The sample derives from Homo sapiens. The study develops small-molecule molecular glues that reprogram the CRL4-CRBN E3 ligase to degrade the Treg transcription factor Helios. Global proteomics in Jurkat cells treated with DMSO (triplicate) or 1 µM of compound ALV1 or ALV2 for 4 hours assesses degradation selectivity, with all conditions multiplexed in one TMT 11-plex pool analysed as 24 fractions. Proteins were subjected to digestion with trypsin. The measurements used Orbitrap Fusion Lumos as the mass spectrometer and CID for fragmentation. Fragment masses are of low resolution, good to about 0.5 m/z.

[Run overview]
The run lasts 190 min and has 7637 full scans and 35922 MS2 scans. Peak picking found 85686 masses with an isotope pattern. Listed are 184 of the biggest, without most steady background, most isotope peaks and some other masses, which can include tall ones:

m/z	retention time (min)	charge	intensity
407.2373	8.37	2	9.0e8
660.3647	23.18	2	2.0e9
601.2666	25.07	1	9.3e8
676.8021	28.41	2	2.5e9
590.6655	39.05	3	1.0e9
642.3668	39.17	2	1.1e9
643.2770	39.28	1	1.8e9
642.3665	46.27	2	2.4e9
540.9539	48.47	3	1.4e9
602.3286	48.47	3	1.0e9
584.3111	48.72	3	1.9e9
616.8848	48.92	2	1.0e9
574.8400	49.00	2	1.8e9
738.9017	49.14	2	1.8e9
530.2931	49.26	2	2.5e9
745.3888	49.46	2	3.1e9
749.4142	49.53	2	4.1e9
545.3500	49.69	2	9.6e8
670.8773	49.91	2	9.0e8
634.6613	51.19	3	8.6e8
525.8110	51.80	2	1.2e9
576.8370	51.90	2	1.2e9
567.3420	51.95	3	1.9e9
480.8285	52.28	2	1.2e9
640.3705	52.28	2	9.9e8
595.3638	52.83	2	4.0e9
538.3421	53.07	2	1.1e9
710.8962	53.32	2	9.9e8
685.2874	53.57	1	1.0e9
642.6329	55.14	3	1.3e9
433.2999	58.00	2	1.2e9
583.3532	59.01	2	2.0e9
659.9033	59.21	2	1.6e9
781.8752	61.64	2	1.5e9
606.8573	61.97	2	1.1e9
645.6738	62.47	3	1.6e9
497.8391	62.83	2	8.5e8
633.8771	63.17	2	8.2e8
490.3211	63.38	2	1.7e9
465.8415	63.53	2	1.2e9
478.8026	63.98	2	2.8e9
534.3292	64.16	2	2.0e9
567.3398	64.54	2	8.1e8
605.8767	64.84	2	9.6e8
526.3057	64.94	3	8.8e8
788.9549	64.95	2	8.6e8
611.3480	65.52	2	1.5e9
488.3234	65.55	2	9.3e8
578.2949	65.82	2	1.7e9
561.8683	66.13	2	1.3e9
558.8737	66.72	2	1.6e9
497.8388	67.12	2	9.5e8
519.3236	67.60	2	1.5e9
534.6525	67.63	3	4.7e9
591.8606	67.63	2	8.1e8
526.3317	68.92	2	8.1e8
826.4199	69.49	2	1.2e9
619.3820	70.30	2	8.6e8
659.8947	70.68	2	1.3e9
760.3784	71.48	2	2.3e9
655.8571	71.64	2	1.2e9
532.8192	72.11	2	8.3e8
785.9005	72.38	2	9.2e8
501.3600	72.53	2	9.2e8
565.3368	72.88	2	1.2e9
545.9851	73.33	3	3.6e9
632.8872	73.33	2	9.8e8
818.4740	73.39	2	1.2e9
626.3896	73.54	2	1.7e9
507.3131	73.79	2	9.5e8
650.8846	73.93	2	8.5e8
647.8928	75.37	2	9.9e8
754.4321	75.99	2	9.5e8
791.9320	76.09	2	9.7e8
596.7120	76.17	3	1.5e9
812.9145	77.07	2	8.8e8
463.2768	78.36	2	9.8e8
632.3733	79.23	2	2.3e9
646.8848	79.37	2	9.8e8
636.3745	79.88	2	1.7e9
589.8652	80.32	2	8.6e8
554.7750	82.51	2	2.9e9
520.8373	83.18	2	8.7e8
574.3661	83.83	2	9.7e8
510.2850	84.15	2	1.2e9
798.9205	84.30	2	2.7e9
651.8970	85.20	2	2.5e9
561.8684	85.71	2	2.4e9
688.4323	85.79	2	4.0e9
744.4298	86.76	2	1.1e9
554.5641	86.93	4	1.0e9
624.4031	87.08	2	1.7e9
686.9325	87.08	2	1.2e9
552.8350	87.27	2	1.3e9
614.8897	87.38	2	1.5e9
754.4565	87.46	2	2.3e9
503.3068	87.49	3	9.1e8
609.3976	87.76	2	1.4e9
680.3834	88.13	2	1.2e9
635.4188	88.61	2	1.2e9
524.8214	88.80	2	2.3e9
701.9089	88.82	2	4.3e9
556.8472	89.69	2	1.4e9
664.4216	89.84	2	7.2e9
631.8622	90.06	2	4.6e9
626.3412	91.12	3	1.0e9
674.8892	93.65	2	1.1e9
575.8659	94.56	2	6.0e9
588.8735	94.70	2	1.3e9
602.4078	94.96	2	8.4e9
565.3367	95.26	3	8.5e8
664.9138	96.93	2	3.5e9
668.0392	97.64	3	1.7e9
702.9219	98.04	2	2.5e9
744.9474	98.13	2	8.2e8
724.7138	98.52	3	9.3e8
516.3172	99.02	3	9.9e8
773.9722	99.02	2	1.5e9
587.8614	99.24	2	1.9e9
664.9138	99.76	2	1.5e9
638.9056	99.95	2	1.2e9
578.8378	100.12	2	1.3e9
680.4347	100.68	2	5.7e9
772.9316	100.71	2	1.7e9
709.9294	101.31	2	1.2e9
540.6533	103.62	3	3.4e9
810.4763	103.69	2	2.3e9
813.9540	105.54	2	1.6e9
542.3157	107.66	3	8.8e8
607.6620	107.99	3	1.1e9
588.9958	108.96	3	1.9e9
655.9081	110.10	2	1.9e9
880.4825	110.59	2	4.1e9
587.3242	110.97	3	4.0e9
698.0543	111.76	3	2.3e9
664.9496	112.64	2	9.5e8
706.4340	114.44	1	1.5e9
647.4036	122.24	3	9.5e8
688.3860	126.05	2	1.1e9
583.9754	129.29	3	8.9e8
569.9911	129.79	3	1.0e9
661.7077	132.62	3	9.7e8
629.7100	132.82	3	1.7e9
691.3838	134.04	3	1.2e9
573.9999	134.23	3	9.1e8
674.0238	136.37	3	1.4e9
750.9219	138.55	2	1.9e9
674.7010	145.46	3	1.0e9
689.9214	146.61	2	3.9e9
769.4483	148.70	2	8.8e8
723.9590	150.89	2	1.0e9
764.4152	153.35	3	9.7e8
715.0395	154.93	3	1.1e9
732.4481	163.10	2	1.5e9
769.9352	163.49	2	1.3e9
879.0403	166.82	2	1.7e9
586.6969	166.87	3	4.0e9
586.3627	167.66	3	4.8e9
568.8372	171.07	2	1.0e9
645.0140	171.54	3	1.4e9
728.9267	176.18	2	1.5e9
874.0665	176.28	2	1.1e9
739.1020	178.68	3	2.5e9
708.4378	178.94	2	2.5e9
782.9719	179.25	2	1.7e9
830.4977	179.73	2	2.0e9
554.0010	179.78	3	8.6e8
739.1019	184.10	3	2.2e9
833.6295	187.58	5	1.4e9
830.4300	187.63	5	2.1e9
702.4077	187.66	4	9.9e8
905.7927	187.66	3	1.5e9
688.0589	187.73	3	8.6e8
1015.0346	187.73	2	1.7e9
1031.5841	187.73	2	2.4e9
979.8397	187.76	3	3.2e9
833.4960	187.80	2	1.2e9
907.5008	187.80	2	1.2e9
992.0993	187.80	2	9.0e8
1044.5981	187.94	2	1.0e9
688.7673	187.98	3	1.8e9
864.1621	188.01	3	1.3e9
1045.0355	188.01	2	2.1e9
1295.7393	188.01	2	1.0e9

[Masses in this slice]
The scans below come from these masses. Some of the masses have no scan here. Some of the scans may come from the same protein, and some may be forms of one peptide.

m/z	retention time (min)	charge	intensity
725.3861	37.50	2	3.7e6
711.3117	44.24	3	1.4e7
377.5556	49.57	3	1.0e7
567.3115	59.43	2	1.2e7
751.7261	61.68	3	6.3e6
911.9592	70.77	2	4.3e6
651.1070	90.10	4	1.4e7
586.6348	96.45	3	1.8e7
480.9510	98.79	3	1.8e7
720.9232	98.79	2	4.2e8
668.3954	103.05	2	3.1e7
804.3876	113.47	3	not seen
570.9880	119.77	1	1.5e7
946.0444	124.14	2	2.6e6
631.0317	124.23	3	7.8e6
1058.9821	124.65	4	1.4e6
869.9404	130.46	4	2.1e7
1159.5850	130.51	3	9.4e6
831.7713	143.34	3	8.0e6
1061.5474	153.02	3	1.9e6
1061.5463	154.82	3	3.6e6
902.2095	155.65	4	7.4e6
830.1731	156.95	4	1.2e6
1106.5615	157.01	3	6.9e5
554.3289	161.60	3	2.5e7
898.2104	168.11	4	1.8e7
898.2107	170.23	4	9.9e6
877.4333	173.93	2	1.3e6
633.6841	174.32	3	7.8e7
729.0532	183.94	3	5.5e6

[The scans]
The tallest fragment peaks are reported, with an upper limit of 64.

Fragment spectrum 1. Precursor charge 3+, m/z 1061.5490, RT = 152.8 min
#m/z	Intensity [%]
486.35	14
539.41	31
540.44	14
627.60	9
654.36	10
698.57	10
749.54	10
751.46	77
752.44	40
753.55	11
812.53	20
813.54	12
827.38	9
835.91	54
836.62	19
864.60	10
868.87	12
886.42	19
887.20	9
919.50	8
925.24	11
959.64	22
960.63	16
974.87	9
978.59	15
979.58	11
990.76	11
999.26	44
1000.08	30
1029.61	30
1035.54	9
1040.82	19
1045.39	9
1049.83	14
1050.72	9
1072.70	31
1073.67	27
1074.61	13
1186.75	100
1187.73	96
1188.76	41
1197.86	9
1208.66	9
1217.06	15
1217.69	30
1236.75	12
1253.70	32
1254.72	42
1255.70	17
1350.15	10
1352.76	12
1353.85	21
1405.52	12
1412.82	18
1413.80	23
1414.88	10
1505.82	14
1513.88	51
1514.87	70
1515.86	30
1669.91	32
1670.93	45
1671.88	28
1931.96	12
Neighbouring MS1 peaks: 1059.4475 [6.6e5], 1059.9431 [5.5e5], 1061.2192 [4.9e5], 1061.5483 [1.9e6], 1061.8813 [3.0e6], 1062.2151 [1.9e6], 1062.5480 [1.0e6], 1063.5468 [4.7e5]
What each peak is:
539.41  y4
654.36  y5
751.46  y6
864.60  y7
978.59  y8
1253.70  y11
627.60  y11(2+)
1352.76  y12
1669.91  y15
835.91  y15(2+)
886.42  y16(2+)
999.26  y18(2+)
486.35  b2
812.53  b5
959.64  b6
1072.70  b7
1186.75  b8
1412.82  b10
1513.88  b11
1217.06  b20(2+)
1236.75  y11-NH3
540.44  y4 M+1
752.44  y6 M+1
813.54  b5 M+1
979.58  y8 M+1
1073.67  b7 M+1
Assignment: (+229.16)-QQPTQFINPETPGYVGFANLPN(+0.98)QVHR
Probability: 85%
Alternative assignments: (+229.16)-QQPTQFINPETPGYVGFANLPNQ(+0.98)VHR, probability 10%

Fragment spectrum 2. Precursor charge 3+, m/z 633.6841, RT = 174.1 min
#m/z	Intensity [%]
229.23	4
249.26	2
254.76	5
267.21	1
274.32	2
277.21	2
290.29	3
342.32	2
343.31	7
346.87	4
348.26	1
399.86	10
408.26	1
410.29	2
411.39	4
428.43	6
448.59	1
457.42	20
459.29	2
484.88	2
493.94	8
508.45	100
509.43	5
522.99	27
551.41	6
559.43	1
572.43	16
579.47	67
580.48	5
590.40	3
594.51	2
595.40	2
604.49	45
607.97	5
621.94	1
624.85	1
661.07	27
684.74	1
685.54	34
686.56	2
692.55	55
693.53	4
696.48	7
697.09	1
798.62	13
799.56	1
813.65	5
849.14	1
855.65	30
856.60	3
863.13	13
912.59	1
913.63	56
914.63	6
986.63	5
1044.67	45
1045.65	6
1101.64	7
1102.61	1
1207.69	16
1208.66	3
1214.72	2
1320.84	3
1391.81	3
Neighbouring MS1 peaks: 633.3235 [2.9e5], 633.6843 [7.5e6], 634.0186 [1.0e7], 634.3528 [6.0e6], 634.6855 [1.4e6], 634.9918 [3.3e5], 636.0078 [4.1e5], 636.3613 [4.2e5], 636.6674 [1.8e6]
What each peak is:
274.32  y2
411.39  y3
508.45  y4
254.76  y4(2+)
579.47  y5
290.29  y5(2+)
692.55  y6
346.87  y6(2+)
855.65  y7
428.43  y7(2+)
986.63  y8
493.94  y8(2+)
1101.64  y9
551.41  y9(2+)
1214.72  y10
607.97  y10(2+)
572.43  b3
685.54  b4
798.62  b5
913.63  b6
457.42  b6(2+)
1044.67  b7
522.99  b7(2+)
1207.69  b8
604.49  b8(2+)
1320.84  b9
661.07  b9(2+)
1391.81  b10
696.48  b10(2+)
813.65  b12(2+)
863.13  b13(2+)
595.40  b8-H2O(2+)
399.86  b5(2+) or y10-H2O(3+)
509.43  y4 M+1
580.48  y5 M+1
686.56  b4 M+1
693.53  y6 M+1
799.56  b5 M+1
856.60  y7 M+1
914.63  b6 M+1
1045.65  b7 M+1
1102.61  y9 M+1
1208.66  b8 M+1
Assignment: (+229.16)-DNLLLDMYLAPHVR
Probability: 99%

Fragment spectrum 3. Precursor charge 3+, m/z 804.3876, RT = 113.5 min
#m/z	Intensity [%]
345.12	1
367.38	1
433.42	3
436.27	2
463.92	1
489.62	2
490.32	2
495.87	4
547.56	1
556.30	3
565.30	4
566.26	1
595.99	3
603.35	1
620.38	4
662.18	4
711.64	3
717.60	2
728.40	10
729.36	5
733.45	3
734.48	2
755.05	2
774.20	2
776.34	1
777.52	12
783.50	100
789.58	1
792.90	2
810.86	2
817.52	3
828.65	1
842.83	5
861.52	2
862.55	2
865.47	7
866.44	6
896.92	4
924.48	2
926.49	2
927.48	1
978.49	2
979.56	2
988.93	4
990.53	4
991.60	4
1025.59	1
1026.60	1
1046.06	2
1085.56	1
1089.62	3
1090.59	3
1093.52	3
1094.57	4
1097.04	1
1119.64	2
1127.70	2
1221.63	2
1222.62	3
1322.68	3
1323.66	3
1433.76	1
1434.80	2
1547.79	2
What each peak is:
436.27  y3
565.30  y4
728.40  y5
865.47  y6
433.42  y6(2+)
978.49  y7
1093.52  y8
1221.63  y9
1322.68  y10
711.64  y11(2+)
620.38  b3
733.45  b4
861.52  b5
990.53  b6
1089.62  b7
595.99  b8(2+)
1433.76  b10
717.60  b10(2+)
566.26  y4 M+1
729.36  y5 M+1
734.48  b4 M+1
862.55  b5 M+1
1323.66  y10 M+1
Assignment: (+229.16)-M(+15.99)QDLQEVTQDLHYENFR
Probability: 99%

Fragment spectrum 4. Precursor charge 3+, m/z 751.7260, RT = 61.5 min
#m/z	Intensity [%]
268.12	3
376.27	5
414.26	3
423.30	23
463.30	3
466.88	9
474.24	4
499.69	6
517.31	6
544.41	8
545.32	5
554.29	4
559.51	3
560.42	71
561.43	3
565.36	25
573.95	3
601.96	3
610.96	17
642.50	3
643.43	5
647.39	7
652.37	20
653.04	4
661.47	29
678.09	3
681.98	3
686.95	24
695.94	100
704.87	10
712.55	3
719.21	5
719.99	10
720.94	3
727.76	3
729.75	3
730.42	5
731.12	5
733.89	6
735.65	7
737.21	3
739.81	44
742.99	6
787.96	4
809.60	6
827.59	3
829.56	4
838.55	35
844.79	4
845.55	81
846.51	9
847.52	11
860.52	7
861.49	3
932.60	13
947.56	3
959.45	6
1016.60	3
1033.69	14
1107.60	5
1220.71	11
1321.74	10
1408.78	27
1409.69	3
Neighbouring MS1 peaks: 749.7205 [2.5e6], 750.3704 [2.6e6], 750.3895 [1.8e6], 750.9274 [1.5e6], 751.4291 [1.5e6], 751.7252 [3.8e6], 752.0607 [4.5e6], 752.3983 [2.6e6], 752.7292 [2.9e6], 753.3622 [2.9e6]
What each peak is:
376.27  y1
463.30  y2
560.42  y3
661.47  y4
845.55  y6
423.30  y6(2+)
932.60  y7
466.88  y7(2+)
1033.69  y8
517.31  y8(2+)
573.95  y9(2+)
647.39  b4
860.52  b6
947.56  b7
1107.60  b8
554.29  b8(2+)
1220.71  b9
610.96  b9(2+)
1321.74  b10
1408.78  b11
704.87  b11(2+)
847.52  b14(2+)
643.43  y4-H2O
730.42  y5-H2O
827.59  y6-H2O
1016.60  y8-NH3
601.96  b9-H2O(2+)
652.37  b10-H2O(2+)
695.94  b11-H2O(2+)
787.96  b13-H2O(2+)
838.55  b14-H2O(2+)
561.43  y3 M+1
846.51  y6 M+1
861.49  b6 M+1
1409.69  b11 M+1
Assignment: (+229.16)-ASQMVNSC(+57.02)ITSPSTPSK(+229.16)
Probability: 99%

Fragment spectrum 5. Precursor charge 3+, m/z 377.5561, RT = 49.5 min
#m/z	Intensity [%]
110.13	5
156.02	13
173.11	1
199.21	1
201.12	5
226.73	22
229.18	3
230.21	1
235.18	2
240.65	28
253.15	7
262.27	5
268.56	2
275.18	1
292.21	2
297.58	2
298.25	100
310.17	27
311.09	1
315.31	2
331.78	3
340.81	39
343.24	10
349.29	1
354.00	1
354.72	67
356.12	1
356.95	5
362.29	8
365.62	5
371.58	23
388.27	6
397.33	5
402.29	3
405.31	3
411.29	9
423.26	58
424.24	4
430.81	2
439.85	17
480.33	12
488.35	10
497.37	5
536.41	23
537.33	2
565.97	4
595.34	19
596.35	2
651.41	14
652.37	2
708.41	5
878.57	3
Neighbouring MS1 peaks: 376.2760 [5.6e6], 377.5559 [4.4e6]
What each peak is:
156.02  y1
253.15  y2
310.17  y3
423.26  y4
536.41  y5
651.41  y6
343.24  b1
480.33  b2
240.65  b2(2+)
595.34  b3
298.25  b3(2+)
708.41  b4
354.72  b4(2+)
411.29  b5(2+)
878.57  b6
439.85  b6(2+)
488.35  b7(2+)
235.18  y2-H2O
402.29  b5-H2O(2+)
371.58  parent-H2O(3+)
110.13  immonium H
424.24  y4 M+1
537.33  y5 M+1
596.35  b3 M+1
652.37  y6 M+1
Assignment: (+229.16)-LHDLLGPH
Probability: 99%

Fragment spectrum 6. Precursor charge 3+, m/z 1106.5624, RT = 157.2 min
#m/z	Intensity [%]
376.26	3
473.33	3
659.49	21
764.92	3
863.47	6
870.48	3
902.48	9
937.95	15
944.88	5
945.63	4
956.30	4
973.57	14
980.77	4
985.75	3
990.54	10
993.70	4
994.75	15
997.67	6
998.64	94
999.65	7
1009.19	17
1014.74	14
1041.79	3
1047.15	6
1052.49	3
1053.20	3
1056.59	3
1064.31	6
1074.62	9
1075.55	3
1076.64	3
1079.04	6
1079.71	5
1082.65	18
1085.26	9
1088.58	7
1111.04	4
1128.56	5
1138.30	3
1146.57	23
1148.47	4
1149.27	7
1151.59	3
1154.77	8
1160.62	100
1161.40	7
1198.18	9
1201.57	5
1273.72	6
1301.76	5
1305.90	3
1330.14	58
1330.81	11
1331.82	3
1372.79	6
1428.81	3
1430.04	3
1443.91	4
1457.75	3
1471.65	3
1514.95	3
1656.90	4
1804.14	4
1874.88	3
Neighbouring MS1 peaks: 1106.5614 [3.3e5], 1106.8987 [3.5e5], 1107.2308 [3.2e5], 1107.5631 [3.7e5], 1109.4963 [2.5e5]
What each peak is:
376.26  y1
659.49  y4
998.64  y7
1154.77  y9
1301.76  y10
1372.79  y11
1443.91  y12
1514.95  y13
994.75  y18(2+)
985.75  b6
1201.57  b8
1457.75  b11
764.92  b12(2+)
1656.90  b13
1804.14  b14
902.48  b14(2+)
1874.88  b15
937.95  b15(2+)
973.57  b16(2+)
1009.19  b17(2+)
1082.65  b18(2+)
1111.04  b19(2+)
1160.62  b20(2+)
1273.72  b22(2+)
1330.14  b23(2+)
980.77  y7-H2O
1079.71  y8-H2O
1151.59  b20-H2O(2+)
999.65  y7 M+1
Assignment: (+229.16)-TPHC(+57.02)FLTDQGAAQFAAAM(+15.99)GVPEIPGEK(+229.16)
Probability: 99%

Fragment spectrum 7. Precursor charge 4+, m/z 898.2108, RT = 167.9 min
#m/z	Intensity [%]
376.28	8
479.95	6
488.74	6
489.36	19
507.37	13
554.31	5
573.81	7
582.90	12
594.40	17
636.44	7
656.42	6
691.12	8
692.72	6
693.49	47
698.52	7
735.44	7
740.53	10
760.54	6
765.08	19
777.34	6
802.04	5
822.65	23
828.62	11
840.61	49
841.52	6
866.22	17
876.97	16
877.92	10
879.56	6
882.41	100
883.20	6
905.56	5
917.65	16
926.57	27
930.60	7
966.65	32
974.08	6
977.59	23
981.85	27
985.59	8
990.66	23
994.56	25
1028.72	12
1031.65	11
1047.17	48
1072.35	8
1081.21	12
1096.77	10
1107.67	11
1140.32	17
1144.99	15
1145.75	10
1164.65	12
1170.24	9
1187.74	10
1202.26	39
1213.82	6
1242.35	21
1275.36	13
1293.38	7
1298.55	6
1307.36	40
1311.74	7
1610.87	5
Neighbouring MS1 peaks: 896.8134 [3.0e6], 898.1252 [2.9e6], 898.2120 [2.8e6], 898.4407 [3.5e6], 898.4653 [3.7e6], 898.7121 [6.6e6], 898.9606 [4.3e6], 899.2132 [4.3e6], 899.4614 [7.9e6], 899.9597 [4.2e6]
What each peak is:
376.28  y1
507.37  y2
636.44  y3
693.49  y4
840.61  y5
977.59  y6
1187.74  y8
594.40  y8(2+)
765.08  y11(2+)
926.57  y14(2+)
990.66  y15(2+)
1047.17  y16(2+)
698.52  y16(3+)
1096.77  y17(2+)
1140.32  y18(2+)
760.54  y18(3+)
1213.82  y19(2+)
1242.35  y20(2+)
828.62  y20(3+)
866.22  y21(3+)
735.44  b5
879.56  b7
994.56  b8
1107.67  b9
554.31  b9(2+)
1164.65  b10
582.90  b10(2+)
1311.74  b11
656.42  b11(2+)
1610.87  b14
905.56  b16(2+)
974.08  b17(2+)
1031.65  b18(2+)
1081.21  b19(2+)
1144.99  b20(2+)
1202.26  b21(2+)
1307.36  b23(2+)
966.65  b25(3+)
1028.72  b27(3+)
489.36  y2-H2O or y6(2+)
917.65  y14-H2O(2+) or b24(3+)
841.52  y5 M+1
Assignment: (+229.16)-GVM(+15.99)TTGSDIGFSVIQAHDVQNPLHFGEMK(+229.16)
Probability: 99%

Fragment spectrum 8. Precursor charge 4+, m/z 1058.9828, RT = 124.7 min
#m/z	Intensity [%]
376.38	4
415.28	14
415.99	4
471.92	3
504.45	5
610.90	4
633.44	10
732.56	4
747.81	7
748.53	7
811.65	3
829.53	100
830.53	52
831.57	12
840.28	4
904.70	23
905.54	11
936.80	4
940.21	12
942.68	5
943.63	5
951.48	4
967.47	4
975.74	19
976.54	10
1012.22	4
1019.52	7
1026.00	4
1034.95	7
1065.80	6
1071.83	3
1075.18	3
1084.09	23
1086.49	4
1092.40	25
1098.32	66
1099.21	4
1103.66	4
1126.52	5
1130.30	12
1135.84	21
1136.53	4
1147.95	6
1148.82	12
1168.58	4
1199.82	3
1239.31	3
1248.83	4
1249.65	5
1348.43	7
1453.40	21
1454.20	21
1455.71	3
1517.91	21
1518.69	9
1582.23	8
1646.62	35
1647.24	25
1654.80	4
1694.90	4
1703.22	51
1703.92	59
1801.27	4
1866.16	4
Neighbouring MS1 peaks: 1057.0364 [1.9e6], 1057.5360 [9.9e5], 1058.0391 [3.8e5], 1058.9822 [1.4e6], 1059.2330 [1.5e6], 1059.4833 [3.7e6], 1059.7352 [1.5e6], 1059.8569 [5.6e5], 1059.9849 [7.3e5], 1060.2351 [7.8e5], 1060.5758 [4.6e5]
What each peak is:
376.38  y1
504.45  y2
633.44  y3
732.56  y4
829.53  y5
415.28  y5(2+)
942.68  y6
471.92  y6(2+)
1199.82  y8
610.90  b9(2+)
747.81  b11(2+)
904.70  b14(2+)
940.21  b15(2+)
975.74  b16(2+)
1147.95  b19(2+)
1248.83  b21(2+)
1453.40  b24(2+)
1517.91  b25(2+)
1646.62  b27(2+)
830.53  y5 M+1
Assignment: (+229.16)-NGFPHPEPDC(+57.02)NPSEAASEESNS(+79.97)EIEQEIPVEQK(+229.16)
Probability: 50%
Alternative assignments: (+229.16)-NGFPHPEPDC(+57.02)NPSEAASEES(+79.97)NSEIEQEIPVEQK(+229.16), probability 35%; (+229.16)-NGFPHPEPDC(+57.02)NPSEAAS(+79.97)EESNSEIEQEIPVEQK(+229.16), probability 5%

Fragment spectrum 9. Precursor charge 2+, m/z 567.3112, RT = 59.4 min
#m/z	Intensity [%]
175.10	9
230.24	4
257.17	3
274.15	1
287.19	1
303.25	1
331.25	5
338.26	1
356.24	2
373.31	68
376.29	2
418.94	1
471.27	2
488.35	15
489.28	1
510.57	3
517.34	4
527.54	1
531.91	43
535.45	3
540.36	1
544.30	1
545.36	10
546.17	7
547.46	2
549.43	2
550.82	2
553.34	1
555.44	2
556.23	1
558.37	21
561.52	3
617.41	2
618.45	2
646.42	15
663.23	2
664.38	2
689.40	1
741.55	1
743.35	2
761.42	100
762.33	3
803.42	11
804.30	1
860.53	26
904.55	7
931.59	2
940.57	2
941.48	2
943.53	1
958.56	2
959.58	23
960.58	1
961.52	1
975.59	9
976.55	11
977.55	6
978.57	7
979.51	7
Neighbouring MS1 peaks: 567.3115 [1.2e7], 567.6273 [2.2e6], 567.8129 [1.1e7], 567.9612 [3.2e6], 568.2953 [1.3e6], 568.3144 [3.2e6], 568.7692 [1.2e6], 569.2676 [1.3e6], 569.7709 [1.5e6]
What each peak is:
175.10  y1
373.31  y3
488.35  y4
803.42  y6
331.25  b1
517.34  b2
646.42  b3
761.42  b4
860.53  b5
959.58  b6
257.17  y2-NH3
743.35  b4-H2O
558.37  parent-H2O(2+)
762.33  b4 M+1
804.30  y6 M+1
960.58  b6 M+1
Assignment: (+229.16)-TWEDVVR
Probability: 99%

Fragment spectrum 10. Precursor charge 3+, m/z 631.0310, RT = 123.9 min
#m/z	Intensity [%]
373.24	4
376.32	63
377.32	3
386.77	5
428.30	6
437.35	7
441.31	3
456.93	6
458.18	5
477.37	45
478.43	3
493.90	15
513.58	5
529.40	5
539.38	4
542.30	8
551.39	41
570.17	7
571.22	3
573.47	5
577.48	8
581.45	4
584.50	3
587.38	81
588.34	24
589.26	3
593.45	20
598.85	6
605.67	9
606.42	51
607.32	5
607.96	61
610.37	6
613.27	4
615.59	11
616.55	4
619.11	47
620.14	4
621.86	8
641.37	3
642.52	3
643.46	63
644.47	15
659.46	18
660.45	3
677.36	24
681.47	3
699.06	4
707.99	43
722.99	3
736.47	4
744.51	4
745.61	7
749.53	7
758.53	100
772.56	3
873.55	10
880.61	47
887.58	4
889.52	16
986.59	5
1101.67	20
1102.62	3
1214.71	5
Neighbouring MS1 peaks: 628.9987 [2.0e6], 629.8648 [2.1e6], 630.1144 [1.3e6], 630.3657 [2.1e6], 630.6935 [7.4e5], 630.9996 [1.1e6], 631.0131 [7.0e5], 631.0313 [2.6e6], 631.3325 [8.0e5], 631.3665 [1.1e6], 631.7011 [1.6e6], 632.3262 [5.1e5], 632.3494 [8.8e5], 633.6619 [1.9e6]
What each peak is:
376.32  y1
477.37  y2
606.42  y3
677.36  y4
573.47  b3
745.61  b5
873.55  b6
437.35  b6(2+)
986.59  b7
493.90  b7(2+)
1101.67  b8
551.39  b8(2+)
1214.71  b9
607.96  b9(2+)
643.46  b10(2+)
707.99  b11(2+)
758.53  b12(2+)
659.46  y4-H2O
772.56  y5-H2O
887.58  y6-H2O
615.59  y9-H2O(2+)
428.30  b6-H2O(2+)
377.32  y1 M+1
478.43  y2 M+1
607.32  y3 M+1
1102.62  b8 M+1
Assignment: (+229.16)-ETLATQLDLAETK(+229.16)
Probability: 99%

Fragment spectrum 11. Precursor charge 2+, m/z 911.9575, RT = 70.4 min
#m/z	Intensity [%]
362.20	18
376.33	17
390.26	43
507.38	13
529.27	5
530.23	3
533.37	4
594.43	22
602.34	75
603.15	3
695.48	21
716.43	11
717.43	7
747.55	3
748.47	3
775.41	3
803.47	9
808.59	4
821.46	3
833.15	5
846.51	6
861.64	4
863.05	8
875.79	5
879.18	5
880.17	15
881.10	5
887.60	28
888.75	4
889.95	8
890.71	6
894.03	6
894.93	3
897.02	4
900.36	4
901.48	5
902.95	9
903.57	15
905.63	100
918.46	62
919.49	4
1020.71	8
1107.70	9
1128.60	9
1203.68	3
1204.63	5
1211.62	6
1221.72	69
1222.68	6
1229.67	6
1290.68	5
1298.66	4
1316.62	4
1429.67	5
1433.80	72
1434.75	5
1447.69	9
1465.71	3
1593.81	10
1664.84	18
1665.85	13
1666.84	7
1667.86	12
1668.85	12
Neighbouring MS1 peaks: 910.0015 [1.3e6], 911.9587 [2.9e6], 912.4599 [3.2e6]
What each peak is:
376.33  y1
507.38  y2
594.43  y3
695.48  y4
808.59  y5
905.63  y6
1020.71  y7
1107.70  y8
1221.72  y9
1433.80  y11
390.26  b1
602.34  b3
716.43  b4
803.47  b5
918.46  b6
1128.60  b8
1229.67  b9
1316.62  b10
1447.69  b11
887.60  y6-H2O
1203.68  y9-H2O
1204.63  y9-NH3
900.36  b6-H2O
901.48  b6-NH3
1211.62  b9-H2O
1298.66  b10-H2O
1429.67  b11-H2O
362.20  a1
775.41  a5
902.95  parent-H2O(2+)
603.15  b3 M+1
888.75  y6-H2O M+1
919.49  b6 M+1
1222.68  y9 M+1
1434.75  y11 M+1
Assignment: (+229.16)-C(+57.02)PDNSDPLTSMK(+229.16)
Probability: 99%

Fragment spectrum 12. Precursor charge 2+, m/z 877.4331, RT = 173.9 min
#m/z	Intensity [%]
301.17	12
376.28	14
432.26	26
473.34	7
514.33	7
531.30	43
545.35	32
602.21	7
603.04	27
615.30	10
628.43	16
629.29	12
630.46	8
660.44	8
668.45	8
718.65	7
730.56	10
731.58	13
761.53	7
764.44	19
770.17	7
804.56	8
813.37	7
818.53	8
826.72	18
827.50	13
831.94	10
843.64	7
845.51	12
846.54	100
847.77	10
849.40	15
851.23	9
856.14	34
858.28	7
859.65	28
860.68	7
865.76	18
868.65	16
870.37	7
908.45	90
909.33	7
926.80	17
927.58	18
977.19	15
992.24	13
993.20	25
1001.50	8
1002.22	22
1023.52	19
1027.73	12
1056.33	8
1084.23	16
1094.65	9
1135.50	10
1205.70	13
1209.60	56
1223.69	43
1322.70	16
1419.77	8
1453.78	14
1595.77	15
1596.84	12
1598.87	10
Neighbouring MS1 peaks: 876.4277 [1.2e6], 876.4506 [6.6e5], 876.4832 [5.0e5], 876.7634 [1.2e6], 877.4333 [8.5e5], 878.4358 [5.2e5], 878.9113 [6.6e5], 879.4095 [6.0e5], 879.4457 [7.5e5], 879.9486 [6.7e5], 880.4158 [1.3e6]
What each peak is:
531.30  y4
660.44  y5
761.53  y6
908.45  y7
1023.52  y8
1209.60  y9
1322.70  y10
1453.78  y11
301.17  b1
432.26  b2
545.35  b3
731.58  b4
846.54  b5
1094.65  b7
1223.69  b8
1419.77  b10
514.33  y4-NH3
1205.70  b8-H2O
818.53  a5
868.65  parent-H2O(2+)
909.33  y7 M+1
Assignment: (+229.16)-AMIWDFTEPVC(+57.02)R
Probability: 99%

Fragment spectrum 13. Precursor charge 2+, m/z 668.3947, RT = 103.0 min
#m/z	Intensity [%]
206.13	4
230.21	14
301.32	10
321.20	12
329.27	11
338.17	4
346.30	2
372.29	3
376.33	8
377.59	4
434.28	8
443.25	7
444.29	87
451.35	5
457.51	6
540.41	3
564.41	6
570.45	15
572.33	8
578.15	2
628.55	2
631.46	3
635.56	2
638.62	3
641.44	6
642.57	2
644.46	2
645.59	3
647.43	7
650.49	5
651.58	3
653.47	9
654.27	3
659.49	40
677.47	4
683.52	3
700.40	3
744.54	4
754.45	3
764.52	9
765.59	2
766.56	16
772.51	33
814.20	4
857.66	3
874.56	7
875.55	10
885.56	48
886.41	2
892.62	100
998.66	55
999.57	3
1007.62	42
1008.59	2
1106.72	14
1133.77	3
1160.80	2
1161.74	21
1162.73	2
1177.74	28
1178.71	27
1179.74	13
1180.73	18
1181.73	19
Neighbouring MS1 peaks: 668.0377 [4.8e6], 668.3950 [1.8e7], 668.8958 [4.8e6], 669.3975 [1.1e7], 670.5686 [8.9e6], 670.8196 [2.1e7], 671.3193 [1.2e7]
What each peak is:
338.17  y2
451.35  y3
564.41  y4
677.47  y5
764.52  y6
892.62  y7
1007.62  y8
329.27  b1
444.29  b2
572.33  b3
772.51  b5
885.56  b6
998.66  b7
1161.74  b8
321.20  y2-NH3
434.28  y3-NH3
874.56  y7-H2O
875.55  y7-NH3
641.44  b4-H2O
754.45  b5-H2O
301.32  a1
631.46  a4
744.54  a5
857.66  a6
1133.77  a8
659.49  parent-H2O(2+)
642.57  b4-H2O M+1
765.59  y6 M+1
886.41  b6 M+1
999.57  b7 M+1
1008.59  y8 M+1
1162.73  b8 M+1
Assignment: (+229.16)-VDQSLLLYR
Probability: 99%

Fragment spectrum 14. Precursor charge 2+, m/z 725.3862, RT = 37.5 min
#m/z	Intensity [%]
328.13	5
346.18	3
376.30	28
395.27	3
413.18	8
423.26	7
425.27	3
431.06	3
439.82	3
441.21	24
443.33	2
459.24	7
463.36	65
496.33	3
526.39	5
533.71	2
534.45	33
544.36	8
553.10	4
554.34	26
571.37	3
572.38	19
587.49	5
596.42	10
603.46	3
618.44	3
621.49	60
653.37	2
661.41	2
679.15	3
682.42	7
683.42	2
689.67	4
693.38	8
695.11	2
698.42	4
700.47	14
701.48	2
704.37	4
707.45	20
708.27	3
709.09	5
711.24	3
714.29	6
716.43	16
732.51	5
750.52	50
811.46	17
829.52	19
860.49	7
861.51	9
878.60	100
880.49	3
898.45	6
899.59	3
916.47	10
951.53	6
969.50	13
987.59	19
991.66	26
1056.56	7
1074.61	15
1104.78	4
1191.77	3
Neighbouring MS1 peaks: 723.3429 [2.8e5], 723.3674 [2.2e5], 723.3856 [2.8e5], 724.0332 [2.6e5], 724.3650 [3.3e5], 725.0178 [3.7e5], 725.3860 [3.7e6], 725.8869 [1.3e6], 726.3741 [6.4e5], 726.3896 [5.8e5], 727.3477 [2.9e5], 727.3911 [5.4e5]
What each peak is:
376.30  y1
463.36  y2
534.45  y3
621.49  y4
750.52  y5
878.60  y6
439.82  y6(2+)
991.66  y7
496.33  y7(2+)
1104.78  y8
1191.77  y9
596.42  y9(2+)
346.18  b3
459.24  b4
572.38  b5
700.47  b6
829.52  b7
916.47  b8
987.59  b9
1074.61  b10
603.46  y4-H2O
732.51  y5-H2O
860.49  y6-H2O
861.51  y6-NH3
328.13  b3-H2O
441.21  b4-H2O
554.34  b5-H2O
682.42  b6-H2O
811.46  b7-H2O
898.45  b8-H2O
969.50  b9-H2O
1056.56  b10-H2O
716.43  parent-H2O(2+)
701.48  b6 M+1
Assignment: EESLIQESASK(+229.16)
Probability: 99%

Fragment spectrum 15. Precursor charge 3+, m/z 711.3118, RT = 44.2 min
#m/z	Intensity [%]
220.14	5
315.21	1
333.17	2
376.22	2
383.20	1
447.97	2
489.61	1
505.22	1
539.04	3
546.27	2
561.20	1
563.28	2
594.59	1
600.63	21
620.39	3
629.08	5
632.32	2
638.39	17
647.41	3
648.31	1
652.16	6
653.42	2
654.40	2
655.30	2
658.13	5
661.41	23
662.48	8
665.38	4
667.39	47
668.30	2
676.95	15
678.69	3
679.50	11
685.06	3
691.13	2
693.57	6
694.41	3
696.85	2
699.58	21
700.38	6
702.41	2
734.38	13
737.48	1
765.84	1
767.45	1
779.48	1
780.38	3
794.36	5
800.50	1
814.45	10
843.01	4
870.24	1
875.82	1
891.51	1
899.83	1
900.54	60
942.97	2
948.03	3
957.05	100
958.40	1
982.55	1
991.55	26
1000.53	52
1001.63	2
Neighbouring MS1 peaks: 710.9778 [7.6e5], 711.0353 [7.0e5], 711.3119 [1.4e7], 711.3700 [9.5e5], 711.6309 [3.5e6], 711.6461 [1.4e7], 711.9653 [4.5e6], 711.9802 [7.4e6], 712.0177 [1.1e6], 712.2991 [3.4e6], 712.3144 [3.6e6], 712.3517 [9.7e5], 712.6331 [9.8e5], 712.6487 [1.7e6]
What each peak is:
220.14  y2
665.38  y6
780.38  y7
654.40  b4
539.04  b8(2+)
620.39  b9(2+)
676.95  b10(2+)
734.38  b11(2+)
814.45  b12(2+)
843.01  b13(2+)
900.54  b14(2+)
600.63  b14(3+)
957.05  b15(2+)
638.39  b15(3+)
1000.53  b16(2+)
667.39  b16(3+)
647.41  y6-H2O
948.03  b15-H2O(2+)
991.55  b16-H2O(2+)
648.31  y6-H2O M+1
Assignment: (+229.16)-GHDDLGDHYLDC(+57.02)GDLSN
Probability: 99%

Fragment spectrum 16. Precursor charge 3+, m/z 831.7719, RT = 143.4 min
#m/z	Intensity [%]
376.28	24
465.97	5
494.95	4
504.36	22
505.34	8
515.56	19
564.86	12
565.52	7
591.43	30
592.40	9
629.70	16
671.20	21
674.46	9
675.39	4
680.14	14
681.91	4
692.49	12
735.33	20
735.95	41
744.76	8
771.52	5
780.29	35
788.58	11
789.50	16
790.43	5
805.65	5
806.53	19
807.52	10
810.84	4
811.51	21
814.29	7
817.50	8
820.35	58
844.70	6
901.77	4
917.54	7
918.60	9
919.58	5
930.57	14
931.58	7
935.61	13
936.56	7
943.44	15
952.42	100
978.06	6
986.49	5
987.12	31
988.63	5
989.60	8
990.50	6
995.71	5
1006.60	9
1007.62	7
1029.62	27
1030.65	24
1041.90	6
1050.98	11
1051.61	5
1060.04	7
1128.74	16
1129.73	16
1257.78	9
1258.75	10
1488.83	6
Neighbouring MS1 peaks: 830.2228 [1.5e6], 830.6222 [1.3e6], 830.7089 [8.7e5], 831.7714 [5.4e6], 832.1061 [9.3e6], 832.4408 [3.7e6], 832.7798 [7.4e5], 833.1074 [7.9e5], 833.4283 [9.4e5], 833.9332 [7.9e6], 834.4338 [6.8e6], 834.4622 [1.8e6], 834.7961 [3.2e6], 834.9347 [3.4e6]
What each peak is:
376.28  y1
504.36  y2
591.43  y3
692.49  y4
806.53  y5
935.61  y6
1006.60  y7
817.50  b5
930.57  b6
1029.62  b7
515.56  b7(2+)
1128.74  b8
564.86  b8(2+)
1257.78  b9
629.70  b9(2+)
680.14  b10(2+)
744.76  b11(2+)
780.29  b12(2+)
844.70  b13(2+)
952.42  b15(2+)
995.71  b16(2+)
788.58  y5-H2O
917.54  y6-H2O
918.60  y6-NH3
988.63  y7-H2O
989.60  y7-NH3
671.20  b10-H2O(2+)
986.49  b16-H2O(2+)
674.46  y4-H2O or y10-H2O(2+)
789.50  y5-NH3 or a5
505.34  y2 M+1
592.40  y3 M+1
807.52  y5 M+1
919.58  y6-NH3 M+1
931.58  b6 M+1
936.56  y6 M+1
990.50  y7-NH3 M+1
1007.62  y7 M+1
Assignment: (+229.16)-EDETLLVVETEAENTSQK(+229.16)
Probability: 99%

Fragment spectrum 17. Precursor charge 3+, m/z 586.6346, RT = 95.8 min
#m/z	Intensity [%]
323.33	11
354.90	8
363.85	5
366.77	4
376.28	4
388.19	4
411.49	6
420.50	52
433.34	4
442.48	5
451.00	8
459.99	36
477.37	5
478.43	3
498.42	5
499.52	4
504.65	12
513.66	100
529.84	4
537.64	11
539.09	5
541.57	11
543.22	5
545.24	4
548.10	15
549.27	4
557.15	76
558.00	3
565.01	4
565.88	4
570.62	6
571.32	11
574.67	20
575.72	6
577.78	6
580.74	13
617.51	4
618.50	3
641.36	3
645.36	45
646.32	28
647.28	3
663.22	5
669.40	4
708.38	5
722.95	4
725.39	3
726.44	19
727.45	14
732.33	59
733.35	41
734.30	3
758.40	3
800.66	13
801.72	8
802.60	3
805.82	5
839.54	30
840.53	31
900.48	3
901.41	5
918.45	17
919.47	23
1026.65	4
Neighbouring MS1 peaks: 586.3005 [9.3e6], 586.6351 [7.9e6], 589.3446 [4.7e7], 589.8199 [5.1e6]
What each peak is:
477.37  y4
645.36  y6
323.33  y6(2+)
732.33  y7
366.77  y7(2+)
918.45  y8
459.99  y8(2+)
388.19  b2
669.40  b5
726.44  b6
839.54  b7
420.50  b7(2+)
513.66  b8(2+)
557.15  b9(2+)
900.48  y8-H2O
451.00  y8-H2O(2+)
708.38  b6-H2O
548.10  b9-H2O(2+) or y5
Assignment: (+229.16)-ASPPSGLWSPAYASH as its M+1 isotope
Probability: 99%

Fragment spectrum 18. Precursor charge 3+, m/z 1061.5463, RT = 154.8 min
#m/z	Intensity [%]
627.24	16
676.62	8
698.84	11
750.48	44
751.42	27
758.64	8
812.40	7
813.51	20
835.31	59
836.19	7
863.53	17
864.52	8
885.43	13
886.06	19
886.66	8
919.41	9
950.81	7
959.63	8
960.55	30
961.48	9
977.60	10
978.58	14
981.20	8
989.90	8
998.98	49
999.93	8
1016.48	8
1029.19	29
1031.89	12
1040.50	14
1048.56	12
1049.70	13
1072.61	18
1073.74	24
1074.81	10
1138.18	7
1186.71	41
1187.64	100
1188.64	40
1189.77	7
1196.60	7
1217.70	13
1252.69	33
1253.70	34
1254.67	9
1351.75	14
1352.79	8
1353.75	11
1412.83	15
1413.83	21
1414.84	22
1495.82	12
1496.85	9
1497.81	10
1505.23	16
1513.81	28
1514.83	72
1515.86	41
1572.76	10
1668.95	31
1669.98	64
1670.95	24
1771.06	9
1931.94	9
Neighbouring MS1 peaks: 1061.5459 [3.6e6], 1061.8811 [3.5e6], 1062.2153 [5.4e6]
Same precursor as scan 1, but 2 min later. A modification may sit on another residue here, which would move the fragments between the two sites. Recurring here: scan 1's b10, b11, y8, y11, y12, y15, y16(2+) and y18(2+).
What each peak is:
750.48  y6
863.53  y7
978.58  y8
1049.70  y9
1196.60  y10
1253.70  y11
1352.79  y12
758.64  y13(2+)
1572.76  y14
1669.98  y15
835.31  y15(2+)
1771.06  y16
886.06  y16(2+)
950.81  y17(2+)
998.98  y18(2+)
812.40  b5
959.63  b6
1072.61  b7
1186.71  b8
1412.83  b10
1513.81  b11
1505.23  b25(2+)
960.55  y8-H2O
1495.82  b11-H2O or b25-H2O(2+)
751.42  y6 M+1
864.52  y7 M+1
961.48  y8-H2O M+1
1254.67  y11 M+1
1670.95  y15 M+1
Assignment: (+229.16)-QQPTQFINPETPGYVGFAN(+0.98)LPNQVHR
Probability: 60%
Alternative assignments: (+229.16)-QQPTQFINPETPGYVGFANLPN(+0.98)QVHR, probability 20%; (+229.16)-QQPTQFINPETPGYVGFANLPNQ(+0.98)VHR, probability 10%

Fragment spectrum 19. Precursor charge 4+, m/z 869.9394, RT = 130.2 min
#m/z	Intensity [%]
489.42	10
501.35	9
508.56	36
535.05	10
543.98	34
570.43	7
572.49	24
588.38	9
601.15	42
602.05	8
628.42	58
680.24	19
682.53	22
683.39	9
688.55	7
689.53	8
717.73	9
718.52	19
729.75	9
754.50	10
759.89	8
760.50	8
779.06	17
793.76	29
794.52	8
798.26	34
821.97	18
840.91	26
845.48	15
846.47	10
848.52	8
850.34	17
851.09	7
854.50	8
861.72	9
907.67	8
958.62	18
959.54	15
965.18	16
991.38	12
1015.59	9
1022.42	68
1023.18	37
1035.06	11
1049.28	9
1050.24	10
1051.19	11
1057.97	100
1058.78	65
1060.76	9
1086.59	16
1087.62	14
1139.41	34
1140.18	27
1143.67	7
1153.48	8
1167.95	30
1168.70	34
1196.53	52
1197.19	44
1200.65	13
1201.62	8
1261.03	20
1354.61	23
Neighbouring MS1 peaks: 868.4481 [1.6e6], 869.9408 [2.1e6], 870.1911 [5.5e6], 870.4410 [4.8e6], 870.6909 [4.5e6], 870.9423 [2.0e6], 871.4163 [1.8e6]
What each peak is:
489.42  y2
689.53  y4
850.34  y15(2+)
907.67  y16(2+)
1022.42  y18(2+)
1057.97  y19(2+)
1139.41  y20(2+)
759.89  y20(3+)
1167.95  y21(2+)
779.06  y21(3+)
1196.53  y22(2+)
501.35  b3
588.38  b4
845.48  b6
958.62  b7
1015.59  b8
1086.59  b9
543.98  b9(2+)
1143.67  b10
1200.65  b11
570.43  b4-H2O
1051.19  b20-H2O(2+)
846.47  b6 M+1
1087.62  b9 M+1
1201.62  b11 M+1
Assignment: (+229.16)-VGDSPC(+57.02)LGAGGYADNDIGAVSTTGHGESILK(+229.16)
Probability: 99%

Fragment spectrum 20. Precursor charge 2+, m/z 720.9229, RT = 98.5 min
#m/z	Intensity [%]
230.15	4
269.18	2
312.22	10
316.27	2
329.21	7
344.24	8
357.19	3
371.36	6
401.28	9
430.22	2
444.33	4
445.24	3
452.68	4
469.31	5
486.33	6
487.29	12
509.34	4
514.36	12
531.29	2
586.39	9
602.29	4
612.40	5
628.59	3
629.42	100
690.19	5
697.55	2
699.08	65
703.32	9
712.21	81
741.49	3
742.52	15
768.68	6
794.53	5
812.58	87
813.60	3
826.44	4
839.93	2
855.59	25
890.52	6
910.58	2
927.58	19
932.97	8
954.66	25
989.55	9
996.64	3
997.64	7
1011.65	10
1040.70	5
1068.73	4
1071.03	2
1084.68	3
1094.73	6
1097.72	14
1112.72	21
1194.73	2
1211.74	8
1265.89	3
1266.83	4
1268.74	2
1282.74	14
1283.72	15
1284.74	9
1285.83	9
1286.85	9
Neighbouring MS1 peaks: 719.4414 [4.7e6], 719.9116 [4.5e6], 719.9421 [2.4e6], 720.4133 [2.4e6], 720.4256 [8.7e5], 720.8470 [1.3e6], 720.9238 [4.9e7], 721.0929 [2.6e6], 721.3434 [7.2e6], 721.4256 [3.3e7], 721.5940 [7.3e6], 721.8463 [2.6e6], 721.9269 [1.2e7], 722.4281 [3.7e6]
What each peak is:
329.21  y3
430.22  y4
487.29  y5
586.39  y6
812.58  y8
927.58  y9
1040.70  y10
1097.72  y11
344.24  b1
401.28  b2
514.36  b3
629.42  b4
742.52  b5
855.59  b6
954.66  b7
1011.65  b8
1112.72  b9
1266.83  b11
312.22  y3-NH3
469.31  y5-H2O
794.53  y8-H2O
910.58  y9-NH3
612.40  b4-NH3
1094.73  b9-H2O
316.27  a1
486.33  a3
1084.68  a9
712.21  parent-H2O(2+)
813.60  y8 M+1
Assignment: (+229.16)-NGIDILVGTPGR
Probability: 99%

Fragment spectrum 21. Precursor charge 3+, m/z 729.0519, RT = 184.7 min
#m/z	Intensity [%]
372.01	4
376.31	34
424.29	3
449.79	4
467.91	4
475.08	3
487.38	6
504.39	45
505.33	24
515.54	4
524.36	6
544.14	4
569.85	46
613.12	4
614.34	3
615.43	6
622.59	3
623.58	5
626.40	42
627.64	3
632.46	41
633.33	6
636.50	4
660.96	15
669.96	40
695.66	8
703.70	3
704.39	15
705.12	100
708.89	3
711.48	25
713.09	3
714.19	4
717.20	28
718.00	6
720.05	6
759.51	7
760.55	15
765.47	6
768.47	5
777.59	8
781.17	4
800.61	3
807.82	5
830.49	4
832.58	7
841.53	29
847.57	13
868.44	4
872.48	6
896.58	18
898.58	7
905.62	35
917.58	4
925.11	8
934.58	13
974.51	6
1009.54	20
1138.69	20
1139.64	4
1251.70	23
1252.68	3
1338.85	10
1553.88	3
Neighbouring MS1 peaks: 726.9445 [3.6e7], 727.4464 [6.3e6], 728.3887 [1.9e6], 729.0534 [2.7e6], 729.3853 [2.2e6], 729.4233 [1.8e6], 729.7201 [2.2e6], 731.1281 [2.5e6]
What each peak is:
376.31  y1
504.39  y2
632.46  y3
760.55  y4
847.57  y5
424.29  y5(2+)
934.58  y6
467.91  y6(2+)
524.36  y7(2+)
765.47  b4
1009.54  b6
1138.69  b7
569.85  b7(2+)
1251.70  b8
626.40  b8(2+)
1338.85  b9
669.96  b9(2+)
1553.88  b11
777.59  b11(2+)
841.53  b12(2+)
905.62  b13(2+)
487.38  y2-NH3
615.43  y3-NH3
917.58  y6-NH3
660.96  b9-H2O(2+)
704.39  b10-H2O(2+)
768.47  b11-H2O(2+)
832.58  b12-H2O(2+)
896.58  b5 or b13-H2O(2+)
633.33  y3 M+1
1139.64  b7 M+1
1252.68  b8 M+1
Assignment: (+229.16)-FMQEMIELSSQQQK(+229.16)
Probability: 99%

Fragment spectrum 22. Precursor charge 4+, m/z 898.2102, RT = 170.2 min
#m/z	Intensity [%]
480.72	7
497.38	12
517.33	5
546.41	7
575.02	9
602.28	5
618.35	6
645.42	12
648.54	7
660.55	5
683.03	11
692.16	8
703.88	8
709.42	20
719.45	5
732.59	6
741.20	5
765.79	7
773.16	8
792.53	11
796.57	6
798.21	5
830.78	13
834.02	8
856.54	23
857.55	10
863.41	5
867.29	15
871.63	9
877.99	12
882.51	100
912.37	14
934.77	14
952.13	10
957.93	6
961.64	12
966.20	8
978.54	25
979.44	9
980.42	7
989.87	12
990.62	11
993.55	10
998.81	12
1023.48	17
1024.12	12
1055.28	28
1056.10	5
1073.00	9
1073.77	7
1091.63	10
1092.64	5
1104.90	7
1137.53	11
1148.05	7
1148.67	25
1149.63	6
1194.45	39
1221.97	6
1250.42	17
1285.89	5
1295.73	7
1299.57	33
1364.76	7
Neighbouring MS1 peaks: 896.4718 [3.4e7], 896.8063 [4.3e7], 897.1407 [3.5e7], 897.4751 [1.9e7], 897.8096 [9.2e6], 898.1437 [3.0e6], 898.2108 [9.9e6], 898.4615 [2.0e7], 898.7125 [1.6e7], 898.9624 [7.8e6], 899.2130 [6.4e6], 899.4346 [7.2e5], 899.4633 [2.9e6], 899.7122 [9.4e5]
What each peak is:
709.42  y4
856.54  y5
993.55  y6
497.38  y6(2+)
773.16  y11(2+)
830.78  y12(2+)
934.77  y14(2+)
998.81  y15(2+)
1055.28  y16(2+)
703.88  y16(3+)
1104.90  y17(2+)
1221.97  y19(2+)
1250.42  y20(2+)
871.63  y21(3+)
517.33  b3
618.35  b4
719.45  b5
863.41  b7
978.54  b8
1091.63  b9
1148.67  b10
1295.73  b11
798.21  b14(2+)
966.20  b17(2+)
1073.00  b19(2+)
1137.53  b20(2+)
1194.45  b21(2+)
1299.57  b23(2+)
912.37  b24(3+)
1023.48  b18(2+) or b27(3+)
857.55  y5 M+1
979.44  b8 M+1
1092.64  b9 M+1
1149.63  b10 M+1
Assignment: (+229.16)-GVMTTGSDIGFSVIQAHDVQNPLHFGEM(+15.99)K(+229.16)
Probability: 99%

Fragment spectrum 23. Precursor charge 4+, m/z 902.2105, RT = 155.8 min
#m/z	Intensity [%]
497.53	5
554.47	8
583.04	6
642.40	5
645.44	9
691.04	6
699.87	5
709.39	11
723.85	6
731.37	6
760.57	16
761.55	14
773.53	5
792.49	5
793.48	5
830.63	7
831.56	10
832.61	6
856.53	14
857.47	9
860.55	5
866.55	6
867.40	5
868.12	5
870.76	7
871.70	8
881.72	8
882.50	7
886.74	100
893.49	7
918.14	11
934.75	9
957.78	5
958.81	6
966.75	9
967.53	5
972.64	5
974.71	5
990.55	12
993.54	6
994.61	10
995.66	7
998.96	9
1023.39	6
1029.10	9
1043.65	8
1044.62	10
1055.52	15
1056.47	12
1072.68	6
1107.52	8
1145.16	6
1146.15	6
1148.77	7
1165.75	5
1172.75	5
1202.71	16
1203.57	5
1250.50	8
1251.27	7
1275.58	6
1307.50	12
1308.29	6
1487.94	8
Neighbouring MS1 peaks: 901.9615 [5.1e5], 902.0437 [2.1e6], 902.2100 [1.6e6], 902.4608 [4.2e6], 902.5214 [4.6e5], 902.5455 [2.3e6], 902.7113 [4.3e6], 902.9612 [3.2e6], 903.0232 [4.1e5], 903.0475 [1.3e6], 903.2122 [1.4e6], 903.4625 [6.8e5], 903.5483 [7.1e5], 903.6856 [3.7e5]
Compared with scan 7, this peptide measures about 16.00 Da heavier. Shared peaks include that scan's b8, b9, b20(2+), b23(2+) and b25(3+). Moved by the same mass, divided by the ion's charge: scan 7's y4 to 709.39, y5 to 856.53, y6 to 993.54, y14(2+) to 934.75, y15(2+) to 998.96.
What each peak is:
709.39  y4
856.53  y5
993.54  y6
830.63  y12(2+)
934.75  y14(2+)
998.96  y15(2+)
1055.52  y16(2+)
792.49  b6
994.61  b8
1107.52  b9
1145.16  b20(2+)
1307.50  b23(2+)
966.75  b25(3+)
857.47  y5 M+1
995.66  b8 M+1
Assignment: (+229.16)-GVM(+15.99)TTGSDIGFSVIQAHDVQNPLHFGEM(+15.99)K(+229.16)
Probability: 99%

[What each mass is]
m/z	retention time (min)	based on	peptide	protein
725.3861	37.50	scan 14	EESLIQESASK(+229.16)	BICD2
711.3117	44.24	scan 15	(+229.16)-GHDDLGDHYLDC(+57.02)GDLSN	GPS1
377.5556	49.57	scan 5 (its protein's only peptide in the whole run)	(+229.16)-LHDLLGPH	CHD3 (or a close relative) (rests on one peptide)
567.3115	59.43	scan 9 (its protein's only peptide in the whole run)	(+229.16)-TWEDVVR	PNMA8A (rests on one peptide)
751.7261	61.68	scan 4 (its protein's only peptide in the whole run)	(+229.16)-ASQMVNSC(+57.02)ITSPSTPSK(+229.16)	USP37 (rests on one peptide)
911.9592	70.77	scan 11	(+229.16)-C(+57.02)PDNSDPLTSMK(+229.16)	MYO9B
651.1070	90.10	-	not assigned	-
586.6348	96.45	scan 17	(+229.16)-ASPPSGLWSPAYASH as its M+1 isotope	NUP210
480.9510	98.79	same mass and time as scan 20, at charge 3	(+229.16)-NGIDILVGTPGR	DDX21 (or a close relative)
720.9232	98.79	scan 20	(+229.16)-NGIDILVGTPGR	DDX21 (or a close relative)
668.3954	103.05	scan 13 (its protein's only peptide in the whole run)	(+229.16)-VDQSLLLYR	B3GNTL1 (rests on one peptide)
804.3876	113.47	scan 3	(+229.16)-M(+15.99)QDLQEVTQDLHYENFR	SEPTIN2
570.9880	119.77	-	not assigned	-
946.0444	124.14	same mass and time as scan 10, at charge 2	(+229.16)-ETLATQLDLAETK(+229.16)	ROCK1
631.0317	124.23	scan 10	(+229.16)-ETLATQLDLAETK(+229.16)	ROCK1
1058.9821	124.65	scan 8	(+229.16)-NGFPHPEPDC(+57.02)NPSEAASEESNS(+79.97)EIEQEIPVEQK(+229.16) (site uncertain)	DDX21
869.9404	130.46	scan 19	(+229.16)-VGDSPC(+57.02)LGAGGYADNDIGAVSTTGHGESILK(+229.16)	ASRGL1
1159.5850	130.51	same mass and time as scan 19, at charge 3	(+229.16)-VGDSPC(+57.02)LGAGGYADNDIGAVSTTGHGESILK(+229.16)	ASRGL1
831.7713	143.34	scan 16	(+229.16)-EDETLLVVETEAENTSQK(+229.16)	MYO9B
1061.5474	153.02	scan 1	(+229.16)-QQPTQFINPETPGYVGFANLPN(+0.98)QVHR (site uncertain)	SEPTIN2
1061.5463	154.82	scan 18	(+229.16)-QQPTQFINPETPGYVGFAN(+0.98)LPNQVHR (site uncertain)	SEPTIN2
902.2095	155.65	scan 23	(+229.16)-GVM(+15.99)TTGSDIGFSVIQAHDVQNPLHFGEM(+15.99)K(+229.16)	NUP210
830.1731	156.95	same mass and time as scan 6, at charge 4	(+229.16)-TPHC(+57.02)FLTDQGAAQFAAAM(+15.99)GVPEIPGEK(+229.16)	ASRGL1
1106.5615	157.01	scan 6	(+229.16)-TPHC(+57.02)FLTDQGAAQFAAAM(+15.99)GVPEIPGEK(+229.16)	ASRGL1
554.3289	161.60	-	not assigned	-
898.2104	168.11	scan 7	(+229.16)-GVM(+15.99)TTGSDIGFSVIQAHDVQNPLHFGEMK(+229.16)	NUP210
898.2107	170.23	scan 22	(+229.16)-GVMTTGSDIGFSVIQAHDVQNPLHFGEM(+15.99)K(+229.16)	NUP210
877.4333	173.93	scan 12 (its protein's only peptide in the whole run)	(+229.16)-AMIWDFTEPVC(+57.02)R	IRF2BP2 (rests on one peptide)
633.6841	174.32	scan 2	(+229.16)-DNLLLDMYLAPHVR	GPS1
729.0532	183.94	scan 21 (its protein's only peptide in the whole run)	(+229.16)-FMQEMIELSSQQQK(+229.16)	EDEM3 (rests on one peptide)

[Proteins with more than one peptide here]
- Scans 1, 3 and 18: 2 peptides of Septin-2 (SEPTIN2, Q15019). These scans cover residues 4-29 and 284-300 of its 361 residues.
- Scans 2 and 15: 2 peptides of COP9 signalosome complex subunit 1 (GPS1, Q13098). These scans cover residues 164-180 and 350-363 of its 491 residues.
- Scans 6 and 19: 2 peptides of Isoaspartyl peptidase/L-asparaginase (ASRGL1, Q7L266). These scans cover residues 112-138 and 197-227 of its 308 residues.
- Scans 7, 17, 22 and 23: 2 peptides of Nuclear pore membrane glycoprotein 210 (NUP210, Q8TEM1). These scans cover residues 501-529 and 1873-1887 of its 1887 residues.
- Scans 8 and 20: 2 peptides of Nucleolar RNA helicase 2 (DDX21, Q9NR30). These scans cover residues 152-184 and 307-318 of its 783 residues. 1 of the peptides could also come from a close relative.
- Scans 11 and 16: 2 peptides of Unconventional myosin-IXb (MYO9B, Q13459). These scans cover residues 1199-1216 and 1857-1868 of its 2157 residues.